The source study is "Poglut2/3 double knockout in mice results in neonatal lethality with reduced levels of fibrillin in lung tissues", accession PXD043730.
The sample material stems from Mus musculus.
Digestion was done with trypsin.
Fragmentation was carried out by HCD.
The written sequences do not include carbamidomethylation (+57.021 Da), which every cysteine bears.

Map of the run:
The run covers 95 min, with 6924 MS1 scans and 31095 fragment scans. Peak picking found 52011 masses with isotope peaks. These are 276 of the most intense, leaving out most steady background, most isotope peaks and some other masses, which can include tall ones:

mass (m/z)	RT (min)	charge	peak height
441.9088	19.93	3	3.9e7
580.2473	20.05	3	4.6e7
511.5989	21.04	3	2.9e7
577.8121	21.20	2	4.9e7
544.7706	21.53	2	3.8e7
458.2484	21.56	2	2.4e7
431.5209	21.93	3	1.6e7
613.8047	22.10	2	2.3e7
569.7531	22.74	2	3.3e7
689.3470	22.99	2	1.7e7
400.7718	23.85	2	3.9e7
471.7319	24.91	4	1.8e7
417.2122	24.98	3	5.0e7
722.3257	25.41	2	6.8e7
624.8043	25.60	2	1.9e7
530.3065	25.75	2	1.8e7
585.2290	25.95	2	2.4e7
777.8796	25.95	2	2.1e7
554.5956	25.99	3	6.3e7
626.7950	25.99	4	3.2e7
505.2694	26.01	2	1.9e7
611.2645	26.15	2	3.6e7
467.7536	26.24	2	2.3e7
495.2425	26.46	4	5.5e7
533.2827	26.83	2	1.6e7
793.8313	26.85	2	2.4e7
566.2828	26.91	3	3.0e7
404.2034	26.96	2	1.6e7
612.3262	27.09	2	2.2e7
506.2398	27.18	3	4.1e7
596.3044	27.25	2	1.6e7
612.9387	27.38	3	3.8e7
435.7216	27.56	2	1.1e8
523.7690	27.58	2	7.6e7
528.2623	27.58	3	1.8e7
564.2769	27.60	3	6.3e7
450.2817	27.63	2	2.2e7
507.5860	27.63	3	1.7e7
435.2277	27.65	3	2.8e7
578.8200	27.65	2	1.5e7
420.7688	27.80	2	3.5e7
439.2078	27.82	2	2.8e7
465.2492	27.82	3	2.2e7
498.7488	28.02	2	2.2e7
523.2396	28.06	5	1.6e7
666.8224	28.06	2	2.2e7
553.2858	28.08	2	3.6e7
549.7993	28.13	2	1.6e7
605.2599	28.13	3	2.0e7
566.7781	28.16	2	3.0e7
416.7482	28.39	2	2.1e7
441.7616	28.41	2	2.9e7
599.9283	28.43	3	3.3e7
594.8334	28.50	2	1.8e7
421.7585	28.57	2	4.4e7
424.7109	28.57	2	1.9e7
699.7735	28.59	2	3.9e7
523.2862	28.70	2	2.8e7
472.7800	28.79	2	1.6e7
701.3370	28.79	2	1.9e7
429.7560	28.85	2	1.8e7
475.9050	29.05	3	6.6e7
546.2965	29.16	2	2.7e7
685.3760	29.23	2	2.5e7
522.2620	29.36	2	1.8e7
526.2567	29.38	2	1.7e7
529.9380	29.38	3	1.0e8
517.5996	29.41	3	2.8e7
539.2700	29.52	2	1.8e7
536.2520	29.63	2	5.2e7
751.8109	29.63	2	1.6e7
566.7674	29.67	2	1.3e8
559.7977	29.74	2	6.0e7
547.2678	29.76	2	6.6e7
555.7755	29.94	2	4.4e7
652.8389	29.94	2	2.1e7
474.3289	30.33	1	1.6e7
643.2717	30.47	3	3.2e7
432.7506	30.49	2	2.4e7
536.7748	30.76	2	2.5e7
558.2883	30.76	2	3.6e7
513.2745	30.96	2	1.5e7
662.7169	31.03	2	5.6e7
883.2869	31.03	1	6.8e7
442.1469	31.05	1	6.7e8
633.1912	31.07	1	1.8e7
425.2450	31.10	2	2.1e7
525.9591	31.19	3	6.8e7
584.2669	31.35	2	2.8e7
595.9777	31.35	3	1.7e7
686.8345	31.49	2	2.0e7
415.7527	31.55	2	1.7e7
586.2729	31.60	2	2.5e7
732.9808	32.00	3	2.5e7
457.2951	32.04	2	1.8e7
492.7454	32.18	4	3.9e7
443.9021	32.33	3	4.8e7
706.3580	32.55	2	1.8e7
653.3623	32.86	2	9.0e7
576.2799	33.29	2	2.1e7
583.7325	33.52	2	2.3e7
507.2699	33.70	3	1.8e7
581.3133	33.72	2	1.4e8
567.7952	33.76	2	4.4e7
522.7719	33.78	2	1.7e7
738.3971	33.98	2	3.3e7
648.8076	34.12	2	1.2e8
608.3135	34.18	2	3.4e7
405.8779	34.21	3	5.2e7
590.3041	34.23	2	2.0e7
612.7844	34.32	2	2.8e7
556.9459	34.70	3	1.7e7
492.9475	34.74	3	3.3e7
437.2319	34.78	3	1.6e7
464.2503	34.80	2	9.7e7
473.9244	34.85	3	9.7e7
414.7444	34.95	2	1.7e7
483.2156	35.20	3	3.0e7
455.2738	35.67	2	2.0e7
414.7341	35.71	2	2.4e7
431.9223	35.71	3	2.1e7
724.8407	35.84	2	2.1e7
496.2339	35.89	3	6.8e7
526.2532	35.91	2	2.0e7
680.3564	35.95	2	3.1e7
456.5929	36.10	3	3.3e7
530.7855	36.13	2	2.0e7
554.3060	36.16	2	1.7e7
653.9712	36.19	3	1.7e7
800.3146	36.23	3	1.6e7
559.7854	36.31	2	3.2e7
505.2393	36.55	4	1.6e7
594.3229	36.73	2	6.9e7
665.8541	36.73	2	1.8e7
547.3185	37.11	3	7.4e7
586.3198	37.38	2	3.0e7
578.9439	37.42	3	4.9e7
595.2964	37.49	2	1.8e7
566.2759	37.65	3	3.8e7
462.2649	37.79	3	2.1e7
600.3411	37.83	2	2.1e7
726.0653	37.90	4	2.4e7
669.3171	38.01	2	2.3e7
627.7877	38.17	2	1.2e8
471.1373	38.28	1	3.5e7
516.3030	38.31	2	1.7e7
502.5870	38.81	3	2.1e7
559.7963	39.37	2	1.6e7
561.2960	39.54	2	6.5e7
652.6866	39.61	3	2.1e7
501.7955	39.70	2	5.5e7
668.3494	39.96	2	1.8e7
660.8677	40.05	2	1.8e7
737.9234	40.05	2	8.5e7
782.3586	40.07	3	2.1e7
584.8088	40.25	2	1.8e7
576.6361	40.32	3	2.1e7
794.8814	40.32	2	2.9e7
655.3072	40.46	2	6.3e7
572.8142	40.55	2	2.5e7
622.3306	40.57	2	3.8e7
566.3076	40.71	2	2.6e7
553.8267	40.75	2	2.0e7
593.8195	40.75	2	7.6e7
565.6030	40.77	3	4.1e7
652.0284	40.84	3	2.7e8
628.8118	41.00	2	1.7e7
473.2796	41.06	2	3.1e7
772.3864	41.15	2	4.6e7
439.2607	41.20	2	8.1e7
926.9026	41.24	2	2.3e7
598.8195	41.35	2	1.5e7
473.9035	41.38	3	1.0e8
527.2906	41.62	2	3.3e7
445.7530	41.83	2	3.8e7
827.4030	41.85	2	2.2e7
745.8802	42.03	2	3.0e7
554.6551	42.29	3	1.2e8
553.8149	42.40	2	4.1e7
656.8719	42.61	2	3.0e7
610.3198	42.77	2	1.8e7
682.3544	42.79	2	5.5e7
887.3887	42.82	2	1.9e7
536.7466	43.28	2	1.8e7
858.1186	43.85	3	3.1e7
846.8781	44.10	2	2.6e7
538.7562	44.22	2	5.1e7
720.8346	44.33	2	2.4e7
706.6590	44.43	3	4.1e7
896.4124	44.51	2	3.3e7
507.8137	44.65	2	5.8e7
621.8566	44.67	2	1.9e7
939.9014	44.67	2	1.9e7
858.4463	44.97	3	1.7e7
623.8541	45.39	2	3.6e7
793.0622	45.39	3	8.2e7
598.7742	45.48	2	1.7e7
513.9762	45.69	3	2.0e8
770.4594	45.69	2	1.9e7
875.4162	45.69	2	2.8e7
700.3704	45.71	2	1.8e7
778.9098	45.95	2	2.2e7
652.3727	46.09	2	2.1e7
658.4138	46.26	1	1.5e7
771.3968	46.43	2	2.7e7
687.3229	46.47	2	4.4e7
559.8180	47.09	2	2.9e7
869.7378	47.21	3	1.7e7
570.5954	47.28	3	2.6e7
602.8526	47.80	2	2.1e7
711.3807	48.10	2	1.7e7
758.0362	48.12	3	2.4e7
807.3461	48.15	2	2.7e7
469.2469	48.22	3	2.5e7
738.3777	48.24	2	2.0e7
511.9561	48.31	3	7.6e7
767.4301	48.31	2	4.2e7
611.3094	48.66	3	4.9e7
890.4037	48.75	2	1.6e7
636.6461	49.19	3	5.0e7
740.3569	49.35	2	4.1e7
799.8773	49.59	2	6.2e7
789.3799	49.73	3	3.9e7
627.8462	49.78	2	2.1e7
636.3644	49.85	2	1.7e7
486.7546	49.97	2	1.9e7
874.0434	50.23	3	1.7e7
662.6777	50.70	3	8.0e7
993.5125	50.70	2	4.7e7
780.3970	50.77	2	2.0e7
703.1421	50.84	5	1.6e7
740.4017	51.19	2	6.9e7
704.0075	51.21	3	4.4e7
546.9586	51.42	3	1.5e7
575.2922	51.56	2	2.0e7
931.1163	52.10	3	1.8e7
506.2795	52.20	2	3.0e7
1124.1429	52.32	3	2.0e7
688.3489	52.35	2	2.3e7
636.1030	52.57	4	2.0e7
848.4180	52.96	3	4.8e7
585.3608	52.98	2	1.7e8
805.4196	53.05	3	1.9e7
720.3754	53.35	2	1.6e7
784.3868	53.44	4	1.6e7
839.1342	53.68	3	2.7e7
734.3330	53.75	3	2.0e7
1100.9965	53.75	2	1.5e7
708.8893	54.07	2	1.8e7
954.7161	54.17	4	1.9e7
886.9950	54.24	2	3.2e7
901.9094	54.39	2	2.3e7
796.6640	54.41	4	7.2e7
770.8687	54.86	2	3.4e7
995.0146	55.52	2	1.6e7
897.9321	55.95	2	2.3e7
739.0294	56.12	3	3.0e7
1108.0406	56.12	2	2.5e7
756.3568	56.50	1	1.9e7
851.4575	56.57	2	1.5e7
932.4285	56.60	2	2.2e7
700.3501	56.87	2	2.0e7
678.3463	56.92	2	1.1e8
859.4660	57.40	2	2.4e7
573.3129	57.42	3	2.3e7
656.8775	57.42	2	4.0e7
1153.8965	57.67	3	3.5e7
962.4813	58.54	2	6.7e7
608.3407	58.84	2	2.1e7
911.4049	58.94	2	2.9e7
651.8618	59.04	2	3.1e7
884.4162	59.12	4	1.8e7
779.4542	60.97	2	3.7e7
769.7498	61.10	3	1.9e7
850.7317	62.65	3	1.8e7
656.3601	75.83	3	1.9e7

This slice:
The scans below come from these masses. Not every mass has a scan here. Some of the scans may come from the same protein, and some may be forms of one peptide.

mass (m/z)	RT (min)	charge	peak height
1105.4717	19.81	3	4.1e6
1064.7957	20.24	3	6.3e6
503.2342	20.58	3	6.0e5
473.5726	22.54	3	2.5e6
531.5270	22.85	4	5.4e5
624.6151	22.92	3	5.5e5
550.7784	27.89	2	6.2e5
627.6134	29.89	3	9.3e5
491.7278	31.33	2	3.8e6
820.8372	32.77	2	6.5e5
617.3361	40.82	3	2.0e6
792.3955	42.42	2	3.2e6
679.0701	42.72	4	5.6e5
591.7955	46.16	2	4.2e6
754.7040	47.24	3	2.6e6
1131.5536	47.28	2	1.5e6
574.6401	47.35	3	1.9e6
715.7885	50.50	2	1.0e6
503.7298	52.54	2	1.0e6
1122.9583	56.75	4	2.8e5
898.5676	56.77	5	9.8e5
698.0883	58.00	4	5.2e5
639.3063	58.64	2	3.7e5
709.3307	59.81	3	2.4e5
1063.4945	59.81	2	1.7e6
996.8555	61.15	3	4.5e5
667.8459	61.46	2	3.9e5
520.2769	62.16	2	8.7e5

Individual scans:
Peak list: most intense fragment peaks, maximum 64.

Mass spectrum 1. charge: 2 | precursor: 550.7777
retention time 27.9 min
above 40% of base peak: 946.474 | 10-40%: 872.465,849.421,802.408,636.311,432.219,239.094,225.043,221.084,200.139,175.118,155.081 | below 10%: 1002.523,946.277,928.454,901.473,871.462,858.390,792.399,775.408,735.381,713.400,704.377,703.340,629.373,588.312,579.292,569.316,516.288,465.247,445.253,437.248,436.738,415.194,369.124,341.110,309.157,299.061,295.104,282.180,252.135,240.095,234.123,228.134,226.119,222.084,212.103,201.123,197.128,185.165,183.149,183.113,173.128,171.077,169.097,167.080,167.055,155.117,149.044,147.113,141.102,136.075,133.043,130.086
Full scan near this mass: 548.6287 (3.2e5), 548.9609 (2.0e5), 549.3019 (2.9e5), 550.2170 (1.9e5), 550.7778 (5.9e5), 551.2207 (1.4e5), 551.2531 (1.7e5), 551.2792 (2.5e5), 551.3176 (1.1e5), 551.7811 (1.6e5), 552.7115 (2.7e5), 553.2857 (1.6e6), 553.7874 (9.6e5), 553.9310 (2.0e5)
Interpreted peaks: 175.118 [y1+], 432.219 [y4+], 579.292 [y5+], 636.311 [y6+], 735.381 [y7+], 792.399 [y8+], 849.421 [y9+], 946.474 [y10+], 155.081 [b2+], 252.135 [b3+], 309.157 [b4+], 465.247 [b6+], 415.194 [y4-NH3+], 928.454 [y10-H2O+], 234.123 [b3-H2O+], 437.248 [a6+], 171.077 [internal-P(ox)G], 212.103 [internal-PGG]
Call: GPPGGVGFP(ox)GSR - 70% / something unlisted - 30%
Protein: Collagen alpha-1(IV) chain (Col4a1, P02463), if the peptide is right

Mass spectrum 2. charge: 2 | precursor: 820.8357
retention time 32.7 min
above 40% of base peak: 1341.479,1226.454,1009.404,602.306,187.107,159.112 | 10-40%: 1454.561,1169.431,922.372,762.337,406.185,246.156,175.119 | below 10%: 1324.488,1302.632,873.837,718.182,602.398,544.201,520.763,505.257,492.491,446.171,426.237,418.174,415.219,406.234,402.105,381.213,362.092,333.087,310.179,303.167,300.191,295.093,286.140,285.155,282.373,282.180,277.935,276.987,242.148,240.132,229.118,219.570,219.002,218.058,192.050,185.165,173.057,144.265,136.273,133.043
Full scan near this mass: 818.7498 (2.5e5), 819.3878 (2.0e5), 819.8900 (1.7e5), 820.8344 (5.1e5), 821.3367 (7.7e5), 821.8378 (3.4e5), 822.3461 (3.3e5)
Interpreted peaks: 175.119 [y1+], 246.156 [y2+], 406.185 [y3+], 505.257 [y4+], 602.306 [y5+], 762.337 [y6+], 922.372 [y7+], 1009.404 [y8+], 1169.431 [y9+], 1226.454 [y10+], 1341.479 [y11+], 1454.561 [y12+], 187.107 [b2+], 300.191 [b3+], 415.219 [b4+], 282.180 [b3-H2O+], 159.112 [a2+], 173.057 [internal-DG], 218.058 [internal-GC], 229.118 [internal-LD], 286.140 [internal-LDG], 333.087 [internal-DGC], 446.171 [internal-LDGC], 133.043 [imm. C(cam)]
Call: SVLDGCSCCPVCAR - 99%
Protein: CCN family member 3 (Ccn3, Q64299)

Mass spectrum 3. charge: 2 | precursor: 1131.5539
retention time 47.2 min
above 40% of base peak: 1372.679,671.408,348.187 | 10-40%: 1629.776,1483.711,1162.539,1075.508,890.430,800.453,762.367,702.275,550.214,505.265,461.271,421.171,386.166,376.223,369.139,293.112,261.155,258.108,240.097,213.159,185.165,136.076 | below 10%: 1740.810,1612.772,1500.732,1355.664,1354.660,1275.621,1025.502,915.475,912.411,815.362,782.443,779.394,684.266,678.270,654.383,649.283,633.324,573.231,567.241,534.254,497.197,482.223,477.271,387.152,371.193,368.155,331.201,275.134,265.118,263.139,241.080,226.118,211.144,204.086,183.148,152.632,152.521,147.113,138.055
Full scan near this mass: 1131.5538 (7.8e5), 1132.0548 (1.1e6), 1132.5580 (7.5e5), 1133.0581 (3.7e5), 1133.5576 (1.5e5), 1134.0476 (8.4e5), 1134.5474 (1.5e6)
Interpreted peaks: 147.113 [y1+], 261.155 [y2+], 348.187 [y3+], 461.271 [y4+], 671.408 [y6+], 800.453 [y7+], 915.475 [y8+], 1075.508 [y9+], 1162.539 [y10+], 1275.621 [y11+], 1372.679 [y12+], 1500.732 [y13+], 1629.776 [y14+], 213.159 [b2+], 376.223 [b3+], 505.265 [b4+], 633.324 [b5+], 762.367 [b6+], 890.430 [b7+], 654.383 [y6-NH3+], 782.443 [y7-H2O+], 1354.660 [y12-H2O+], 1483.711 [y13-NH3+], 1740.810 [y15-NH3+], 185.165 [a2+], 477.271 [a4+], 183.148 [internal-PL-CO], 211.144 [internal-PL], 226.118 [internal-QP], 240.097 [internal-EQ-H2O], 258.108 [internal-EQ], 263.139 [internal-VY], 265.118 [internal-YE-CO], 293.112 [internal-YE], 368.155 [internal-QEQ-H2O], 369.139 [internal-EQE-H2O], 386.166 [internal-QEQ], 387.152 [internal-EQE], 421.171 [internal-YEQ], 550.214 [internal-YEQE], 573.231 [internal-PLSCD], 702.275 [internal-PLSCDE], 136.076 [imm. Y], 1355.664 [y12-H2O+ iso1]
Call: LVYEQEQPLSCDEPILSNK - 99%
Protein: Phosphatidylethanolamine-binding protein 1 (Pebp1, P70296)

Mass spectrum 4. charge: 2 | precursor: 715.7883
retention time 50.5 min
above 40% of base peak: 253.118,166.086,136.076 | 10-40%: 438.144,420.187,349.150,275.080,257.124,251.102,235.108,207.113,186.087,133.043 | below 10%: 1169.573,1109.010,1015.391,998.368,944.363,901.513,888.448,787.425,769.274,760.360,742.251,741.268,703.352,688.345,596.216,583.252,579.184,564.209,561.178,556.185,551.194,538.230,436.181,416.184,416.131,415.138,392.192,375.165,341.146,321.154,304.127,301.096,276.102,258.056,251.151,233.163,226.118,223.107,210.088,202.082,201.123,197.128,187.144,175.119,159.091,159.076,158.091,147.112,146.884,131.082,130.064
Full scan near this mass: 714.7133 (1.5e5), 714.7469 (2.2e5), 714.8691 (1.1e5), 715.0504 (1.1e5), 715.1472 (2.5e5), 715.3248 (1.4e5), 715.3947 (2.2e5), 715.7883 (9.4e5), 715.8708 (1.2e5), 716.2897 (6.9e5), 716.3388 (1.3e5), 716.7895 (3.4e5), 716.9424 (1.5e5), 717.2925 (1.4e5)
Interpreted peaks: 166.086 [y1+], 253.118 [y2+], 416.184 [y3+], 159.076 [b2+], 596.216 [b5+], 944.363 [b8+], 1015.391 [b9+], 235.108 [y2-H2O+], 583.252 [y5-H2O+], 301.096 [b3-H2O+], 415.138 [b4-H2O+], 579.184 [b5-NH3+], 741.268 [b6-H2O+], 742.251 [b6-NH3+], 998.368 [b9-NH3+], 131.082 [a2+], 158.091 [internal-AN-CO], 186.087 [internal-AN], 223.107 [internal-YS-CO], 251.102 [internal-YS], 257.124 [internal-ANA], 275.080 [internal-CN], 349.150 [internal-YAN], 420.187 [internal-YANA], 436.181 [internal-NAYS], 438.144 [internal-CNY], 133.043 [imm. C(cam)], 136.076 [imm. Y]
Call: GTCNYYANAYSF - 99%
Protein: Collagen alpha-1(IV) chain (Col4a1, P02463)

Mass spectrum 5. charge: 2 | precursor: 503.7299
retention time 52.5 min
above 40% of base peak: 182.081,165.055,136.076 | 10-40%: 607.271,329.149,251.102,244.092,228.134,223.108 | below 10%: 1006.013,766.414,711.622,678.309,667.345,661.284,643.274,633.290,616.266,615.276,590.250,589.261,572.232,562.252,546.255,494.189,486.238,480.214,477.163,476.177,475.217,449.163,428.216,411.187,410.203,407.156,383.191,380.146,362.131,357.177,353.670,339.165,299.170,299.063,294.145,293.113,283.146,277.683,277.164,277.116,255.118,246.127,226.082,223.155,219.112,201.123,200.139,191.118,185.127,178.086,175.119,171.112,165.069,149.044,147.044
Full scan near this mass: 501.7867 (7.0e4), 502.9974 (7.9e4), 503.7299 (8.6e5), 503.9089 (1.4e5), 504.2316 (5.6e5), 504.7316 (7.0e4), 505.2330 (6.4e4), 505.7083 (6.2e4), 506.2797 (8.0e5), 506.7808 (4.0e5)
Interpreted peaks: 182.081 [y1+], 329.149 [y2+], 251.102 [b2+], 380.146 [b3+], 494.189 [b4+], 607.271 [b5+], 678.309 [b6+], 362.131 [b3-H2O+], 476.177 [b4-H2O+], 477.163 [b4-NH3+], 589.261 [b5-H2O+], 590.250 [b5-NH3+], 661.284 [b6-NH3+], 223.108 [a2+], 185.127 [internal-LA], 191.118 [internal-AF-CO], 200.139 [internal-NL-CO], 219.112 [internal-AF], 226.082 [internal-EN-H2O], 228.134 [internal-NL], 244.092 [internal-EN], 293.113 [internal-YE], 299.170 [internal-NLA], 339.165 [internal-ENL-H2O], 357.177 [internal-ENL], 407.156 [internal-YEN], 428.216 [internal-ENLA], 136.076 [imm. Y]
Call: SYENLAFY - 99%
Protein: Retinoid-inducible serine carboxypeptidase (Scpep1, Q920A5)

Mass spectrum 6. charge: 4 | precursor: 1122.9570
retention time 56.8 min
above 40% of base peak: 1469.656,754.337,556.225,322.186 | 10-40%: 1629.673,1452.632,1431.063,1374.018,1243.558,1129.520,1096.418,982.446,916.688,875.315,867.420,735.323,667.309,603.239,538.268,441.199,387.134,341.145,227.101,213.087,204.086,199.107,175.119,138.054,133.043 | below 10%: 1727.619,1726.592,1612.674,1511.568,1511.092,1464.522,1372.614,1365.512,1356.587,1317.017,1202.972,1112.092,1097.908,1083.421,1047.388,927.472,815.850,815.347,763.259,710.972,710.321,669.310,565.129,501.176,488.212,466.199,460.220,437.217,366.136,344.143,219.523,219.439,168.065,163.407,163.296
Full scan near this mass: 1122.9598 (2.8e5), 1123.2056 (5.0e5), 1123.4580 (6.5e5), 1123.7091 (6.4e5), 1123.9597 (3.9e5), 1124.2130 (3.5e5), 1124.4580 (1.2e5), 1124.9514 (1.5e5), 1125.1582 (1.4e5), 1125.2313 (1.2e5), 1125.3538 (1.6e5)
Interpreted peaks: 175.119 [y1+], 322.186 [y2+], 437.217 [y3+], 538.268 [y4+], 667.309 [y5+], 754.337 [y6+], 867.420 [y7+], 982.446 [y8+], 1129.520 [y9+], 1243.558 [y10+], 1372.614 [y11+], 1469.656 [y12+], 735.323 [y12++], 1629.673 [y13+], 815.347 [y13++], 875.315 [b9+], 1464.522 [b14+], 1726.592 [b16+], 1096.418 [b20++], 1374.018 [b25++], 1452.632 [y12-NH3+], 1612.674 [y13-NH3+], 1365.512 [b25-NH3++], 199.107 [internal-PE-CO], 213.087 [internal-PD], 227.101 [internal-PE], 341.145 [internal-PEN], 344.143 [internal-DID], 387.134 [internal-CPE], 441.199 [internal-PDID], 488.212 [internal-PENF], 501.176 [internal-CPEN], 556.225 [internal-PDIDD], 603.239 [internal-PENFD], 669.310 [internal-PDIDDI], 133.043 [imm. C(cam)], 815.850 [y13++ iso1]
Call: DSDGDGRGDACKDDFDHDNVPDIDDICPENFDISETDFR - 90%
Protein: Thrombospondin-1 (Thbs1, P35441)

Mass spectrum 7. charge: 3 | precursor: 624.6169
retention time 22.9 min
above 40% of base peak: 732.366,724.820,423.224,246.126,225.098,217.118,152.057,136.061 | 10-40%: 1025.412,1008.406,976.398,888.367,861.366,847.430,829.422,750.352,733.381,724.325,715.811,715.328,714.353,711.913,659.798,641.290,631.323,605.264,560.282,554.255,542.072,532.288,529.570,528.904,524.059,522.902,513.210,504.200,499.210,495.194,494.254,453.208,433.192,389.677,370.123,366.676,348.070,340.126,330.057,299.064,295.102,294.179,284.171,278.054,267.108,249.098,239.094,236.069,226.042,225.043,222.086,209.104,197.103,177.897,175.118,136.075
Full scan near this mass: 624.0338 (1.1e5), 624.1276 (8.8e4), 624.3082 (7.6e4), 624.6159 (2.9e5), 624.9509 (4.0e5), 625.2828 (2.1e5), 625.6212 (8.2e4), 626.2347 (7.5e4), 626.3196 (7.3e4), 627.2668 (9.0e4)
Interpreted peaks: 217.118 [y2+], 847.430 [y8+], 225.098 [b2+], 340.126 [b3+], 453.208 [b4+], 554.255 [b5+], 641.290 [b6+], 389.677 [b7++], 433.192 [b8++], 1025.412 [b9+], 513.210 [b9++], 659.798 [b12++], 724.325 [b13++], 732.366 [y7-H2O+], 829.422 [y8-H2O+], 504.200 [b9-H2O++], 197.103 [a2+], 294.179 [internal-PPV], 423.224 [internal-PPVE], 560.282 [internal-PPVEH], 631.323 [internal-PPVEHA], 724.820 [b13++ iso1]
Call: HSDITSHSCPPVEHATP - 99%
Protein: Growth arrest-specific protein 6 (Gas6, Q61592)

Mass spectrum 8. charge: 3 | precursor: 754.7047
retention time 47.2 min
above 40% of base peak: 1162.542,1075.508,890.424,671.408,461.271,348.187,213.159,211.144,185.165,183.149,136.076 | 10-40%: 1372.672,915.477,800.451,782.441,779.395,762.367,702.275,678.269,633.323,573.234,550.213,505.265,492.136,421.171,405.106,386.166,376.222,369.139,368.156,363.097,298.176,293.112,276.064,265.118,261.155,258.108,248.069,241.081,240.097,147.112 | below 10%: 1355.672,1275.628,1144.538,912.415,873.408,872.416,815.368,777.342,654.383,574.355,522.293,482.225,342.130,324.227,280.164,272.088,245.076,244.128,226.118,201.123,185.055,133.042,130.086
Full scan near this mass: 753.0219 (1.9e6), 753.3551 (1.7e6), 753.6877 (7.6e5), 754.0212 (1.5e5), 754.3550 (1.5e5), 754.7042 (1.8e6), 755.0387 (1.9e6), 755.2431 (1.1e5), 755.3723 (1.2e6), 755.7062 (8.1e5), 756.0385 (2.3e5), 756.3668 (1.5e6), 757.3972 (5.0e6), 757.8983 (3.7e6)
Same neutral mass as scan 3, at another charge and at about the same time. The peaks in common include that scan's y4+, y6+, y7+, y8+, y9+, y10+, y11+ and y12+.
Interpreted peaks: 147.112 [y1+], 261.155 [y2+], 348.187 [y3+], 461.271 [y4+], 574.355 [y5+], 671.408 [y6+], 800.451 [y7+], 915.477 [y8+], 1075.508 [y9+], 1162.542 [y10+], 1275.628 [y11+], 1372.672 [y12+], 213.159 [b2+], 376.222 [b3+], 505.265 [b4+], 633.323 [b5+], 762.367 [b6+], 890.424 [b7+], 130.086 [y1-NH3+], 244.128 [y2-NH3+], 654.383 [y6-NH3+], 782.441 [y7-H2O+], 1144.538 [y10-H2O+], 872.416 [b7-H2O+], 185.165 [a2+], 183.149 [internal-PL-CO], 201.123 [internal-LS], 211.144 [internal-PL], 226.118 [internal-QP], 240.097 [internal-EQ-H2O], 245.076 [internal-DE], 248.069 [internal-SC], 258.108 [internal-EQ], 265.118 [internal-YE-CO], 276.064 [internal-CD], 280.164 [internal-PLS-H2O], 293.112 [internal-YE], 298.176 [internal-PLS], 324.227 [internal-PIL], 342.130 [internal-DEP], 363.097 [internal-SCD], 368.156 [internal-QEQ-H2O], 386.166 [internal-QEQ], 405.106 [internal-CDE], 421.171 [internal-YEQ], 492.136 [internal-SCDE], 550.213 [internal-YEQE], 573.234 [internal-PLSCD], 702.275 [internal-PLSCDE], 133.042 [imm. C(cam)], 136.076 [imm. Y]
Call: LVYEQEQPLSCDEPILSNK - 99%
Protein: Phosphatidylethanolamine-binding protein 1 (Pebp1, P70296)

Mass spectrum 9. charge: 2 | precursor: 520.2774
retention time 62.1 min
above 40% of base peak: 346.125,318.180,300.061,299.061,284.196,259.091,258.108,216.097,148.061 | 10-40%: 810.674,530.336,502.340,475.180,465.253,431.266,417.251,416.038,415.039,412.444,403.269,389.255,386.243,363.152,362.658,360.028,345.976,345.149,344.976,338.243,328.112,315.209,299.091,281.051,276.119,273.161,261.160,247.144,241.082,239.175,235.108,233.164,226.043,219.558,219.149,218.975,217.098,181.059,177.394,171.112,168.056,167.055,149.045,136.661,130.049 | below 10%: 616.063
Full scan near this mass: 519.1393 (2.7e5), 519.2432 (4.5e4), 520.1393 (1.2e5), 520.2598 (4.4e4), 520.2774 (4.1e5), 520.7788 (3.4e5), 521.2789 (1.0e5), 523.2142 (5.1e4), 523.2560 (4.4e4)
Interpreted peaks: 148.061 [y1+], 276.119 [y2+], 363.152 [y3+], 171.112 [b2+], 284.196 [b3+], 431.266 [b4+], 530.336 [b5+], 130.049 [y1-H2O+], 258.108 [y2-H2O+], 259.091 [y2-NH3+], 346.125 [y3-NH3+], 403.269 [a4+], 502.340 [a5+], 318.180 [internal-GLF], 417.251 [internal-GLFV]
Call: LGLFVFSQE - 99%
Protein: Thrombospondin-1 (Thbs1, P35441) (or a close relative)

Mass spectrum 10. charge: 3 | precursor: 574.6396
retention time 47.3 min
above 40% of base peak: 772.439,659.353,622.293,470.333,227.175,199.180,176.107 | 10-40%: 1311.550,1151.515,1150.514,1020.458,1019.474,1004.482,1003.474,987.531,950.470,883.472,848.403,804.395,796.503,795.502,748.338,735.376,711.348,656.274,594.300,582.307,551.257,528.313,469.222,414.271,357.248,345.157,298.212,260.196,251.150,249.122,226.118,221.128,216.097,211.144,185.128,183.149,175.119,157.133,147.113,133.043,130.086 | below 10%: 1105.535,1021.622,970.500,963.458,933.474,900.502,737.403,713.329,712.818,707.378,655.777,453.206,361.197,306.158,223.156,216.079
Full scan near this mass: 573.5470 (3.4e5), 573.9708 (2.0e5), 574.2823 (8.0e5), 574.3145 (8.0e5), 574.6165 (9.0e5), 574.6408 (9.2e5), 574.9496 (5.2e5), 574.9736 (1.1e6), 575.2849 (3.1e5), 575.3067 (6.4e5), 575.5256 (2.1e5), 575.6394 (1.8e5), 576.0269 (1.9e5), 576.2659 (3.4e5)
Interpreted peaks: 147.113 [y1+], 260.196 [y2+], 357.248 [y3+], 414.271 [y4+], 528.313 [y5+], 659.353 [y6+], 772.439 [y7+], 900.502 [y8+], 987.531 [y9+], 251.150 [b2+], 551.257 [b5+], 622.293 [b6+], 735.376 [b7+], 950.470 [b9+], 130.086 [y1-NH3+], 883.472 [y8-NH3+], 970.500 [y9-NH3+], 361.197 [b3-H2O+], 804.395 [b8-H2O+], 223.156 [a2+], 594.300 [a6+], 707.378 [a7+], 157.133 [internal-AL-CO], 183.149 [internal-PI-CO], 185.128 [internal-AL], 211.144 [internal-PI], 216.097 [internal-SQ]
Call: HLQGDALSQLMNGPIK - 99%
Protein: Retinoid-inducible serine carboxypeptidase (Scpep1, Q920A5)
Probable co-eluting peptide: ILALCMGNHELYMR, 3+, precursor 574.28. Ions: 175.119 [y1+], 227.175 [b2+], 298.212 [b3+], 306.158 [y2+], 469.222 [y3+], 582.307 [y4+], 711.348 [y5+], 848.403 [y6+], 1019.474 [y8+], 1150.514 [y9+]

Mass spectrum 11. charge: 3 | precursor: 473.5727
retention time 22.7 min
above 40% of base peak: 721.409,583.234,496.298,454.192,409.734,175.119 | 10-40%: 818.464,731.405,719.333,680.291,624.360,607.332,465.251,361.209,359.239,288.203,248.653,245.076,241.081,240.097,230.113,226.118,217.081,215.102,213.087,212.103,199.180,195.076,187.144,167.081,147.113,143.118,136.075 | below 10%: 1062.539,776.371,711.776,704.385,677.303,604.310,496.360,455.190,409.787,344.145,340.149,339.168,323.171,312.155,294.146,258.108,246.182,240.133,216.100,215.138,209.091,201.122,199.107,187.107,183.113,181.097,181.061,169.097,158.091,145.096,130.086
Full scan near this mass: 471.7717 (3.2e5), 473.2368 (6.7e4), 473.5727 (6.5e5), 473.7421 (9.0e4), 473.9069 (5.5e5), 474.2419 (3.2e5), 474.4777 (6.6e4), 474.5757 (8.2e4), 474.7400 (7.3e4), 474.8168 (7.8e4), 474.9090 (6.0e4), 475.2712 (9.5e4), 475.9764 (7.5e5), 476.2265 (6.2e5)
Interpreted peaks: 175.119 [y1+], 288.203 [y2+], 359.239 [y3+], 496.298 [y4+], 248.653 [y4++], 624.360 [y5+], 721.409 [y6+], 361.209 [y6++], 818.464 [y7+], 409.734 [y7++], 1062.539 [y9+], 258.108 [b2+], 158.091 [y1-NH3+], 607.332 [y5-NH3+], 704.385 [y6-NH3+], 465.251 [y8-H2O++], 240.097 [b2-H2O+], 241.081 [b2-NH3+], 339.168 [b3-H2O+], 340.149 [b3-NH3+], 454.192 [b4-H2O+], 583.234 [b5-H2O+], 680.291 [b6-H2O+], 230.113 [a2+], 187.107 [internal-VD-CO], 215.102 [internal-VD], 217.081 [internal-DE-CO], 226.118 [internal-PQ], 245.076 [internal-DE], 323.171 [internal-PPQ], 344.145 [internal-EVD]
Call: QEVDEPPQHALR - 99%
Protein: Phosphatidylethanolamine-binding protein 1 (Pebp1, P70296)

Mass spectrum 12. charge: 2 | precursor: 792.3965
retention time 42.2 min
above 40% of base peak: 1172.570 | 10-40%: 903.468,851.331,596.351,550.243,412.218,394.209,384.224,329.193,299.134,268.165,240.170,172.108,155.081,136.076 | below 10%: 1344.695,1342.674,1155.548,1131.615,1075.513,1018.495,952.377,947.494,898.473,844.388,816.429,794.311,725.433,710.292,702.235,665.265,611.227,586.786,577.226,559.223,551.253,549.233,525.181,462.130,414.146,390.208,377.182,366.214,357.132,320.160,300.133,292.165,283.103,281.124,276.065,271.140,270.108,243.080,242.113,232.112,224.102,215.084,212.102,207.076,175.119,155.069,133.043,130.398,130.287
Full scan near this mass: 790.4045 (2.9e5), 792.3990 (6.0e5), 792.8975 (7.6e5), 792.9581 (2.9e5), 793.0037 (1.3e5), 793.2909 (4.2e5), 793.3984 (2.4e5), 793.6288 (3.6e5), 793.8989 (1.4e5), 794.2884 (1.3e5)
Interpreted peaks: 175.119 [y1+], 329.193 [y3+], 596.351 [y6+], 816.429 [y8+], 903.468 [y9+], 1018.495 [y10+], 1075.513 [y11+], 1172.570 [y12+], 586.786 [y12++], 1342.674 [y14+], 242.113 [b3+], 299.134 [b4+], 412.218 [b5+], 1155.548 [y12-NH3+], 224.102 [b3-H2O+], 281.124 [b4-H2O+], 394.209 [b5-H2O+], 271.140 [a4+], 384.224 [a5+], 155.081 [internal-PG], 268.165 [internal-PGI], 270.108 [internal-PGD], 577.226 [internal-PGDSGY], 136.076 [imm. Y]
Call: GSPGIPGDSGYPGLPGR - 98%
Protein: Collagen alpha-1(IV) chain (Col4a1, P02463)

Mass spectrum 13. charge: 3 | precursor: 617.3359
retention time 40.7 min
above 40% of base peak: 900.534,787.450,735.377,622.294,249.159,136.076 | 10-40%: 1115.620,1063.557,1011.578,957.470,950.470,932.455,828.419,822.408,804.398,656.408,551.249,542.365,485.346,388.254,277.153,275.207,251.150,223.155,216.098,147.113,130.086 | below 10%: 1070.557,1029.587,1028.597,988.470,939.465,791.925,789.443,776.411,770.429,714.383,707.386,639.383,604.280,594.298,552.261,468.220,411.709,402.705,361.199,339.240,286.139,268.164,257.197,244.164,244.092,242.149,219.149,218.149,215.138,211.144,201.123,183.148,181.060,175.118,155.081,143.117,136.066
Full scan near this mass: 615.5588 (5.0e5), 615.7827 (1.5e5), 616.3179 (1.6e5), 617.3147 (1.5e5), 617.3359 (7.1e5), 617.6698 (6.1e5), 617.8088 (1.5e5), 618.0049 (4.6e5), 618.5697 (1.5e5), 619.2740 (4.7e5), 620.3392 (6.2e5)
Compared with scan 10, the neutral mass is about 128.09 Da heavier. Shared peaks include scan 10's b2+, b6+, b7+, b9+ and y1+. Shifted by that mass: scan 10's y3+ to 485.346 (y4+ here), y4+ to 542.365 (y5+ here), y5+ to 656.408 (y6+ here), y6+ to 787.450 (y7+ here), y7+ to 900.534 (y8+ here).
Interpreted peaks: 147.113 [y1+], 275.207 [y2+], 485.346 [y4+], 542.365 [y5+], 656.408 [y6+], 787.450 [y7+], 900.534 [y8+], 1028.597 [y9+], 1115.620 [y10+], 251.150 [b2+], 622.294 [b6+], 735.377 [b7+], 822.408 [b8+], 411.709 [b8++], 950.470 [b9+], 1063.557 [b10+], 130.086 [y1-NH3+], 257.197 [y2-H2O+], 639.383 [y6-NH3+], 770.429 [y7-NH3+], 1011.578 [y9-NH3+], 791.925 [y15-NH3++], 361.199 [b3-H2O+], 604.280 [b6-H2O+], 804.398 [b8-H2O+], 402.705 [b8-H2O++], 932.455 [b9-H2O+], 223.155 [a2+], 594.298 [a6+], 707.386 [a7+], 155.081 [internal-GP], 183.148 [internal-PI-CO], 201.123 [internal-LS], 211.144 [internal-PI], 216.098 [internal-SQ], 242.149 [internal-LQ], 244.092 [internal-GDA], 268.164 [internal-GPI], 339.240 [internal-PIK]
Call: HLQGDALSQLMNGPIKK - 99%
Protein: Retinoid-inducible serine carboxypeptidase (Scpep1, Q920A5)
Probable co-eluting peptide: YLENYYGLAK, 2+, precursor 617.31. Ions: 218.149 [y2+], 277.153 [b2+], 388.254 [y4+], 714.383 [y6+], 957.470 [y8+], 1070.557 [y9+]

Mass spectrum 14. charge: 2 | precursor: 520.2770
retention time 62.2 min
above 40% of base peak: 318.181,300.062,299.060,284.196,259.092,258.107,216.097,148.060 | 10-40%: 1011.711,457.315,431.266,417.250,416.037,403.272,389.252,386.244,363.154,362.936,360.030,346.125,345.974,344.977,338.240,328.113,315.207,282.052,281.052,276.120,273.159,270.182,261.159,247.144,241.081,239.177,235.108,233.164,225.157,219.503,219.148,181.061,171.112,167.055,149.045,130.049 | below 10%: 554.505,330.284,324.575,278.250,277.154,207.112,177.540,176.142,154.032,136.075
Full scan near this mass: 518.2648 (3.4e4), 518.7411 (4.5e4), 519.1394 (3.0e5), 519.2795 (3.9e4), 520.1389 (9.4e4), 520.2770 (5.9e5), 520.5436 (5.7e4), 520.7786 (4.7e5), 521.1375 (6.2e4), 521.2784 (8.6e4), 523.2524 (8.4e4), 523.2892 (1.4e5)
The same precursor as scan 9 and at about the same time. Shared peaks include that scan's b2+, b3+, b4+, y1+, y2+ and y3+.
Interpreted peaks: 148.060 [y1+], 276.120 [y2+], 363.154 [y3+], 171.112 [b2+], 284.196 [b3+], 431.266 [b4+], 130.049 [y1-H2O+], 258.107 [y2-H2O+], 259.092 [y2-NH3+], 346.125 [y3-NH3+], 403.272 [a4+], 318.181 [internal-GLF], 417.250 [internal-GLFV]
Call: LGLFVFSQE - 99%
Protein: Thrombospondin-1 (Thbs1, P35441) (or a close relative)

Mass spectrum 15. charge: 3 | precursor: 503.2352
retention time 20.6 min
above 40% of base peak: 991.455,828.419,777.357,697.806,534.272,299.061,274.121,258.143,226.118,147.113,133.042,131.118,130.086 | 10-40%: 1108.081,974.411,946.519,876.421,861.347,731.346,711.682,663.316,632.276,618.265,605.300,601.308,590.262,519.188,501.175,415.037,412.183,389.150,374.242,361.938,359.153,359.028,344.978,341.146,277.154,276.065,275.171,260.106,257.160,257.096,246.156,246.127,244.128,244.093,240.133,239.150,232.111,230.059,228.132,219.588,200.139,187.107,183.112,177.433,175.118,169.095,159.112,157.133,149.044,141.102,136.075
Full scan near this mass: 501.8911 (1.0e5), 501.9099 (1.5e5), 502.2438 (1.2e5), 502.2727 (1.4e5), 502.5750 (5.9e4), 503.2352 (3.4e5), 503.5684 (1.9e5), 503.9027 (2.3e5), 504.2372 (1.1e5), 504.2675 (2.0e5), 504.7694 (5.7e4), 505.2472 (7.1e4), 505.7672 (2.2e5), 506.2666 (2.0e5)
Interpreted peaks: 147.113 [y1+], 275.171 [y2+], 374.242 [y3+], 534.272 [y4+], 663.316 [y5+], 777.357 [y6+], 876.421 [y7+], 991.455 [y8+], 697.806 [y11++], 274.121 [b2+], 389.150 [b3+], 632.276 [b5+], 731.346 [b6+], 974.411 [b8+], 130.086 [y1-NH3+], 257.160 [y2-H2O+], 258.143 [y2-NH3+], 246.127 [a2+], 519.188 [internal-CDKD], 133.042 [imm. C(cam)]
Call: LCDKDVNECVQK - 99%
Protein: Growth arrest-specific protein 6 (Gas6, Q61592)

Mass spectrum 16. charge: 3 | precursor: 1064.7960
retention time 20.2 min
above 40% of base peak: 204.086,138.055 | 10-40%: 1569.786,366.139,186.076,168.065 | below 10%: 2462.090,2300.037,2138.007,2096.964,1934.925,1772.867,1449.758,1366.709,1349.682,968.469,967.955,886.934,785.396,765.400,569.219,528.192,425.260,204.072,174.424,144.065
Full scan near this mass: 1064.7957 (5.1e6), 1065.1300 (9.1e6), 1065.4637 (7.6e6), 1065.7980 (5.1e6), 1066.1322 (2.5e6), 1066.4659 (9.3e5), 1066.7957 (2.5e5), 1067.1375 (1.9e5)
Interpreted peaks: -
Call: unassigned

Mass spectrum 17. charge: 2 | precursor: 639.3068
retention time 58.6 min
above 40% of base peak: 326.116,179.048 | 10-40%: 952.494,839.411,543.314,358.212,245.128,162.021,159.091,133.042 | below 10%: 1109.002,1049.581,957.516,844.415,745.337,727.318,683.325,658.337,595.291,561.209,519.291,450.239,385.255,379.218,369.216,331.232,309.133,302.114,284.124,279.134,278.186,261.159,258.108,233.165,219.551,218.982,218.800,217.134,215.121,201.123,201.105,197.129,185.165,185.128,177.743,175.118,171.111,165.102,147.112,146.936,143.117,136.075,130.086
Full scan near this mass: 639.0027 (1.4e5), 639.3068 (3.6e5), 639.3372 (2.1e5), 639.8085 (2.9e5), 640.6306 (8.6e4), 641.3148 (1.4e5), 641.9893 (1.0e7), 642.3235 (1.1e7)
Interpreted peaks: 179.048 [y1+], 326.116 [y2+], 683.325 [y5+], 595.291 [b5+], 839.411 [b7+], 952.494 [b8+], 358.212 [internal-PFL], 133.042 [imm. C(cam)]
Call: KFSTMPFLFC - 70% / something unlisted - 30%
Protein: Collagen alpha-1(IV) chain (Col4a1, P02463), if the peptide is right

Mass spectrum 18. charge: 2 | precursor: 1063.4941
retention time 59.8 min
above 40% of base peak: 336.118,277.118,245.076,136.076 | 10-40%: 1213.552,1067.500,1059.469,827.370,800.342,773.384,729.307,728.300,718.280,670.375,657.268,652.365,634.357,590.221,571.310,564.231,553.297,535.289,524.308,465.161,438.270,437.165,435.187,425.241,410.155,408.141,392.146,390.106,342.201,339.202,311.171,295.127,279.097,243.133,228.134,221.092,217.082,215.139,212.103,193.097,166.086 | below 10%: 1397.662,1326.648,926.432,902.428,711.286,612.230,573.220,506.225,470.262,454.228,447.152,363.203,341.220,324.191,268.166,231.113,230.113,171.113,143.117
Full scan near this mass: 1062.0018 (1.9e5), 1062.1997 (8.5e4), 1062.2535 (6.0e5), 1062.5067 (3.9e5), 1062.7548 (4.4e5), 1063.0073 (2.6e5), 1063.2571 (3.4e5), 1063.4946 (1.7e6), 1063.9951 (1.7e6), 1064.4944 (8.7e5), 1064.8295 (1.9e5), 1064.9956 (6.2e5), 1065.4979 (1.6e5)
Interpreted peaks: 166.086 [y1+], 295.127 [y2+], 410.155 [y3+], 573.220 [y4+], 729.307 [y6+], 800.342 [y7+], 1067.500 [y10+], 243.133 [b2+], 342.201 [b3+], 470.262 [b4+], 571.310 [b5+], 670.375 [b6+], 1059.469 [b9+], 1213.552 [b11+], 1326.648 [b12+], 1397.662 [b13+], 277.118 [y2-H2O+], 392.146 [y3-H2O+], 612.230 [y5-H2O+], 711.286 [y6-H2O+], 324.191 [b3-H2O+], 553.297 [b5-H2O+], 652.365 [b6-H2O+], 926.432 [b8-H2O+], 215.139 [a2+], 143.117 [internal-GL-CO], 171.113 [internal-GL], 193.097 [internal-GY-CO], 212.103 [internal-QT-H2O], 217.082 [internal-DE-CO], 221.092 [internal-GY], 228.134 [internal-VQ], 230.113 [internal-QT], 245.076 [internal-DE], 268.166 [internal-PGL], 279.097 [internal-YD], 336.118 [internal-GYD], 339.202 [internal-PGLA], 341.220 [internal-LVQ], 390.106 [internal-NCD], 408.141 [internal-YDE], 435.187 [internal-VGYD], 438.270 [internal-PGLAV], 465.161 [internal-GYDE], 136.076 [imm. Y]
Call: ELVQTVNCDPGLAVGYDEF - 99%
Protein: Thrombospondin-1 (Thbs1, P35441)

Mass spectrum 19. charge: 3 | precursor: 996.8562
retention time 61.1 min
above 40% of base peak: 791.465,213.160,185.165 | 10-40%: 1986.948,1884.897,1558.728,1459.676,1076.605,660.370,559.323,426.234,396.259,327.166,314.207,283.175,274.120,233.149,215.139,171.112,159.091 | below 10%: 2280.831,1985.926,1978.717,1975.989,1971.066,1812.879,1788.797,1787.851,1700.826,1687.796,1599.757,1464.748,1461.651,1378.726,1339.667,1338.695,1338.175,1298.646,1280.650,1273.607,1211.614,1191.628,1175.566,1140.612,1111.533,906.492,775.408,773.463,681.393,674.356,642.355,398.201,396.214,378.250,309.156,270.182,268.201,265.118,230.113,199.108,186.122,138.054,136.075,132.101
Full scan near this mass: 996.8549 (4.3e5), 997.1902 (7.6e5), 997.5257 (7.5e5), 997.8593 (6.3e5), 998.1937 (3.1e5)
Interpreted peaks: 132.101 [y1+], 233.149 [y2+], 396.214 [y3+], 791.465 [y7+], 906.492 [y8+], 1076.605 [y10+], 1191.628 [y11+], 1464.748 [y13+], 1338.175 [y24++], 213.160 [b2+], 314.207 [b3+], 1140.612 [b10+], 1378.726 [b25++], 215.139 [y2-H2O+], 773.463 [y7-H2O+], 1280.650 [y23-H2O++], 185.165 [a2+], 171.112 [internal-GL], 186.122 [internal-GK], 199.108 [internal-TP], 230.113 [internal-TQ], 265.118 [internal-YT], 274.120 [internal-SW], 283.175 [internal-PGK], 309.156 [internal-PTQ-H2O], 327.166 [internal-PTQ], 396.259 [internal-PGKL], 398.201 [internal-DPGK], 426.234 [internal-PTQV], 559.323 [internal-PGKLY], 660.370 [internal-PGKLYT], 136.075 [imm. Y], 159.091 [imm. W]
Call: VLTPTQVMNRPSSISWDGLDPGKLYTL - 90%
Protein: Phosphatidylethanolamine-binding protein 1 (Pebp1, P70296)

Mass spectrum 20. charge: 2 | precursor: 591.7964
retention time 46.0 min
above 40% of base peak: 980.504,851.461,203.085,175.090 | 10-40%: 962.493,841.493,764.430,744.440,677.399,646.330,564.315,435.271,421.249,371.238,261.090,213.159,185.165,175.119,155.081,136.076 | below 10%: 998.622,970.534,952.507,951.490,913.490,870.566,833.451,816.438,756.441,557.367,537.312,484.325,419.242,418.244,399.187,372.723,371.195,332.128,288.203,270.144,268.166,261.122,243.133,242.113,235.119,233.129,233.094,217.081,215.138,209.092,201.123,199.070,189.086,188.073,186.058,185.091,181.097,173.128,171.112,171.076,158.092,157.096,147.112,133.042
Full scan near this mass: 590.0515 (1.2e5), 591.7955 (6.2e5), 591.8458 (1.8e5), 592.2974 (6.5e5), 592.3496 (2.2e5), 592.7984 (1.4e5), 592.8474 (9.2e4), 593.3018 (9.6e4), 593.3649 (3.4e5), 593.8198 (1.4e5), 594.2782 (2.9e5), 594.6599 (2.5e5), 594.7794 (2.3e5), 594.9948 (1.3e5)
Interpreted peaks: 175.119 [y1+], 288.203 [y2+], 435.271 [y3+], 564.315 [y4+], 677.399 [y5+], 764.430 [y6+], 851.461 [y7+], 980.504 [y8+], 203.085 [b2+], 332.128 [b3+], 158.092 [y1-NH3+], 418.244 [y3-NH3+], 833.451 [y7-H2O+], 962.493 [y8-H2O+], 175.090 [a2+], 173.128 [internal-SL-CO], 189.086 [internal-ES-CO], 199.070 [internal-ES-H2O], 201.123 [internal-SL], 215.138 [internal-LE-CO], 217.081 [internal-ES], 233.094 [internal-ME-CO], 243.133 [internal-LE], 261.090 [internal-ME]
Call: AMESSLEFLR - 99%
Protein: Retinoid-inducible serine carboxypeptidase (Scpep1, Q920A5)

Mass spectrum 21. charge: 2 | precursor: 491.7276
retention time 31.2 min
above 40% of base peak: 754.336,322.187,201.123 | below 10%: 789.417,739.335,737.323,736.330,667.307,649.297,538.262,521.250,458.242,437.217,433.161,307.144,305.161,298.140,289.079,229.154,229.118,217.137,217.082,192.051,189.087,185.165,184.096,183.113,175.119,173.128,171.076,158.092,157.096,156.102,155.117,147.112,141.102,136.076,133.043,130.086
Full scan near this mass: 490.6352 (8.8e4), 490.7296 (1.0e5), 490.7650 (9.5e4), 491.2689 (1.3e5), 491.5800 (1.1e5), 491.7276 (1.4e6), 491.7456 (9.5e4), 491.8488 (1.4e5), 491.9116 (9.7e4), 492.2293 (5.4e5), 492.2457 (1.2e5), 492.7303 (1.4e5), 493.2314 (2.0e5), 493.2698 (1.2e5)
Against scan 6, this peptide measures about 3506.36 Da lighter. Shared peaks include that scan's y1+, y2+, y3+, y4+, y5+ and y6+.
Interpreted peaks: 175.119 [y1+], 322.187 [y2+], 437.217 [y3+], 538.262 [y4+], 667.307 [y5+], 754.336 [y6+], 229.118 [b2+], 158.092 [y1-NH3+], 305.161 [y2-NH3+], 649.297 [y5-H2O+], 736.330 [y6-H2O+], 298.140 [b3-H2O+], 201.123 [a2+], 189.087 [internal-SE-CO], 217.082 [internal-SE]
Call: DISETDFR - 99%
Protein: Thrombospondin-1 (Thbs1, P35441)

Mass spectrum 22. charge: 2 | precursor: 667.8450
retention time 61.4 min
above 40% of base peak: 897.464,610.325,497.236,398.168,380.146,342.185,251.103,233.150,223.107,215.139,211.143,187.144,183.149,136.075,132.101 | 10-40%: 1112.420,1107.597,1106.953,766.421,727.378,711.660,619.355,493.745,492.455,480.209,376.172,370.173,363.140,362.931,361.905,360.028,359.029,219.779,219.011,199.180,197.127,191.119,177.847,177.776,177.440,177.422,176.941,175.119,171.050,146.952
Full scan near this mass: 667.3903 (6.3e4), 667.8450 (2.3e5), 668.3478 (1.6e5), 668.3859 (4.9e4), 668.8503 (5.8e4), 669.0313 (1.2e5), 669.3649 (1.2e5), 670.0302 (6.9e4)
Interpreted peaks: -
Call: no confident match

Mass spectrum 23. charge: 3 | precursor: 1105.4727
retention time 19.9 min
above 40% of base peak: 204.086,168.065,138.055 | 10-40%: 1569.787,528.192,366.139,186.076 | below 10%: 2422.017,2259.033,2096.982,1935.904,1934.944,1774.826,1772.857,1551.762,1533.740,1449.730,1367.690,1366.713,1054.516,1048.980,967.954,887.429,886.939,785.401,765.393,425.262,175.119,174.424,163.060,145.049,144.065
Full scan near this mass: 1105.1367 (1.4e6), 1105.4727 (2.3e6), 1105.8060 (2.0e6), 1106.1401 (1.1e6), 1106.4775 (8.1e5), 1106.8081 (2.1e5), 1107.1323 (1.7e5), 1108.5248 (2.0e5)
Interpreted peaks: 175.119 [y1+], 425.262 [y3+], 765.393 [y7+], 1054.516 [y10+], 138.055 [oxonium HexNAc fragment], 144.065 [oxonium HexNAc fragment], 168.065 [oxonium HexNAc-2H2O], 186.076 [oxonium HexNAc-H2O], 204.086 [oxonium HexNAc], 366.139 [oxonium HexHexNAc], 528.192 [oxonium Hex2HexNAc], 785.401 [Y1++], 886.939 [Y2++], 967.954 [Y3++], 1048.980 [Y4++], 1366.713 [Y0+], 1569.787 [Y1+], 1772.857 [Y2+], 1934.944 [Y3+], 2096.982 [Y4+], 2259.033 [Y5+]
Call: VVN(HexNAc4Hex7)STTGPGEHLR as its M+1 isotope - 90%
Protein: Thrombospondin-1 (Thbs1, P35441)

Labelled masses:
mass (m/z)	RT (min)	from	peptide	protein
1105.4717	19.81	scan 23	VVN(HexNAc4Hex7)STTGPGEHLR as its M+1 isotope	Thbs1
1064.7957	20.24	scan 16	not assigned	-
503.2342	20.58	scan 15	LCDKDVNECVQK	Gas6
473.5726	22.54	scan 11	QEVDEPPQHALR	Pebp1
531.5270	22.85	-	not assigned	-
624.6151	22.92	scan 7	HSDITSHSCPPVEHATP	Gas6
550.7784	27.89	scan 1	GPPGGVGFP(ox)GSR (uncertain)	Col4a1, if the peptide is right
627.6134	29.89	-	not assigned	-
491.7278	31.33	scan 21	DISETDFR	Thbs1
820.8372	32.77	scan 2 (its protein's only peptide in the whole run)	SVLDGCSCCPVCAR	Ccn3 (rests on one peptide)
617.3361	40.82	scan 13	HLQGDALSQLMNGPIKK	Scpep1
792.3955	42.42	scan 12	GSPGIPGDSGYPGLPGR	Col4a1
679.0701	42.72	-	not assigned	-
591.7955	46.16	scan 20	AMESSLEFLR	Scpep1
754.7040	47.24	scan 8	LVYEQEQPLSCDEPILSNK	Pebp1
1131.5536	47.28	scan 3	LVYEQEQPLSCDEPILSNK	Pebp1
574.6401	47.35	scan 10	HLQGDALSQLMNGPIK	Scpep1
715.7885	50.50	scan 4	GTCNYYANAYSF	Col4a1
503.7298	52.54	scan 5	SYENLAFY	Scpep1
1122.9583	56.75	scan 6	DSDGDGRGDACKDDFDHDNVPDIDDICPENFDISETDFR	Thbs1
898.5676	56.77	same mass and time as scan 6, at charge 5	DSDGDGRGDACKDDFDHDNVPDIDDICPENFDISETDFR	Thbs1
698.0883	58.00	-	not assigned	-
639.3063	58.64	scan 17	KFSTMPFLFC (uncertain)	Col4a1, if the peptide is right
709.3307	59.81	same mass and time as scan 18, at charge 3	ELVQTVNCDPGLAVGYDEF	Thbs1
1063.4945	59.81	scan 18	ELVQTVNCDPGLAVGYDEF	Thbs1
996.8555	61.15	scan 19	VLTPTQVMNRPSSISWDGLDPGKLYTL	Pebp1
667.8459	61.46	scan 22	not assigned	-
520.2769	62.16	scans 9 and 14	LGLFVFSQE	Thbs1 (or a close relative)

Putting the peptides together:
- Scans 3, 8, 11 and 19: 3 peptides of Phosphatidylethanolamine-binding protein 1 (Pebp1, P70296). These scans cover residues 15-26, 40-66 and 123-141 of its 187 residues.
- Scans 4 and 12: 2 peptides of Collagen alpha-1(IV) chain (Col4a1, P02463). These scans cover residues 299-315 and 1620-1631 of its 1669 residues. Scans 1 and 17 may belong here too.
- Scans 5, 10, 13 and 20: 4 peptides of Retinoid-inducible serine carboxypeptidase (Scpep1, Q920A5). These scans cover residues 281-290, 303-319 and 417-424 of its 452 residues.
- Scans 6, 9, 14, 18, 21 and 23: 5 peptides of Thrombospondin-1 (Thbs1, P35441). These scans cover residues 920-958, 985-1003, 1065-1077 and 1148-1156 of its 1170 residues. 1 of the peptides could also come from a close relative.
- Scans 7 and 15: 2 peptides of Growth arrest-specific protein 6 (Gas6, Q61592). These scans cover residues 149-160 and 658-674 of its 674 residues.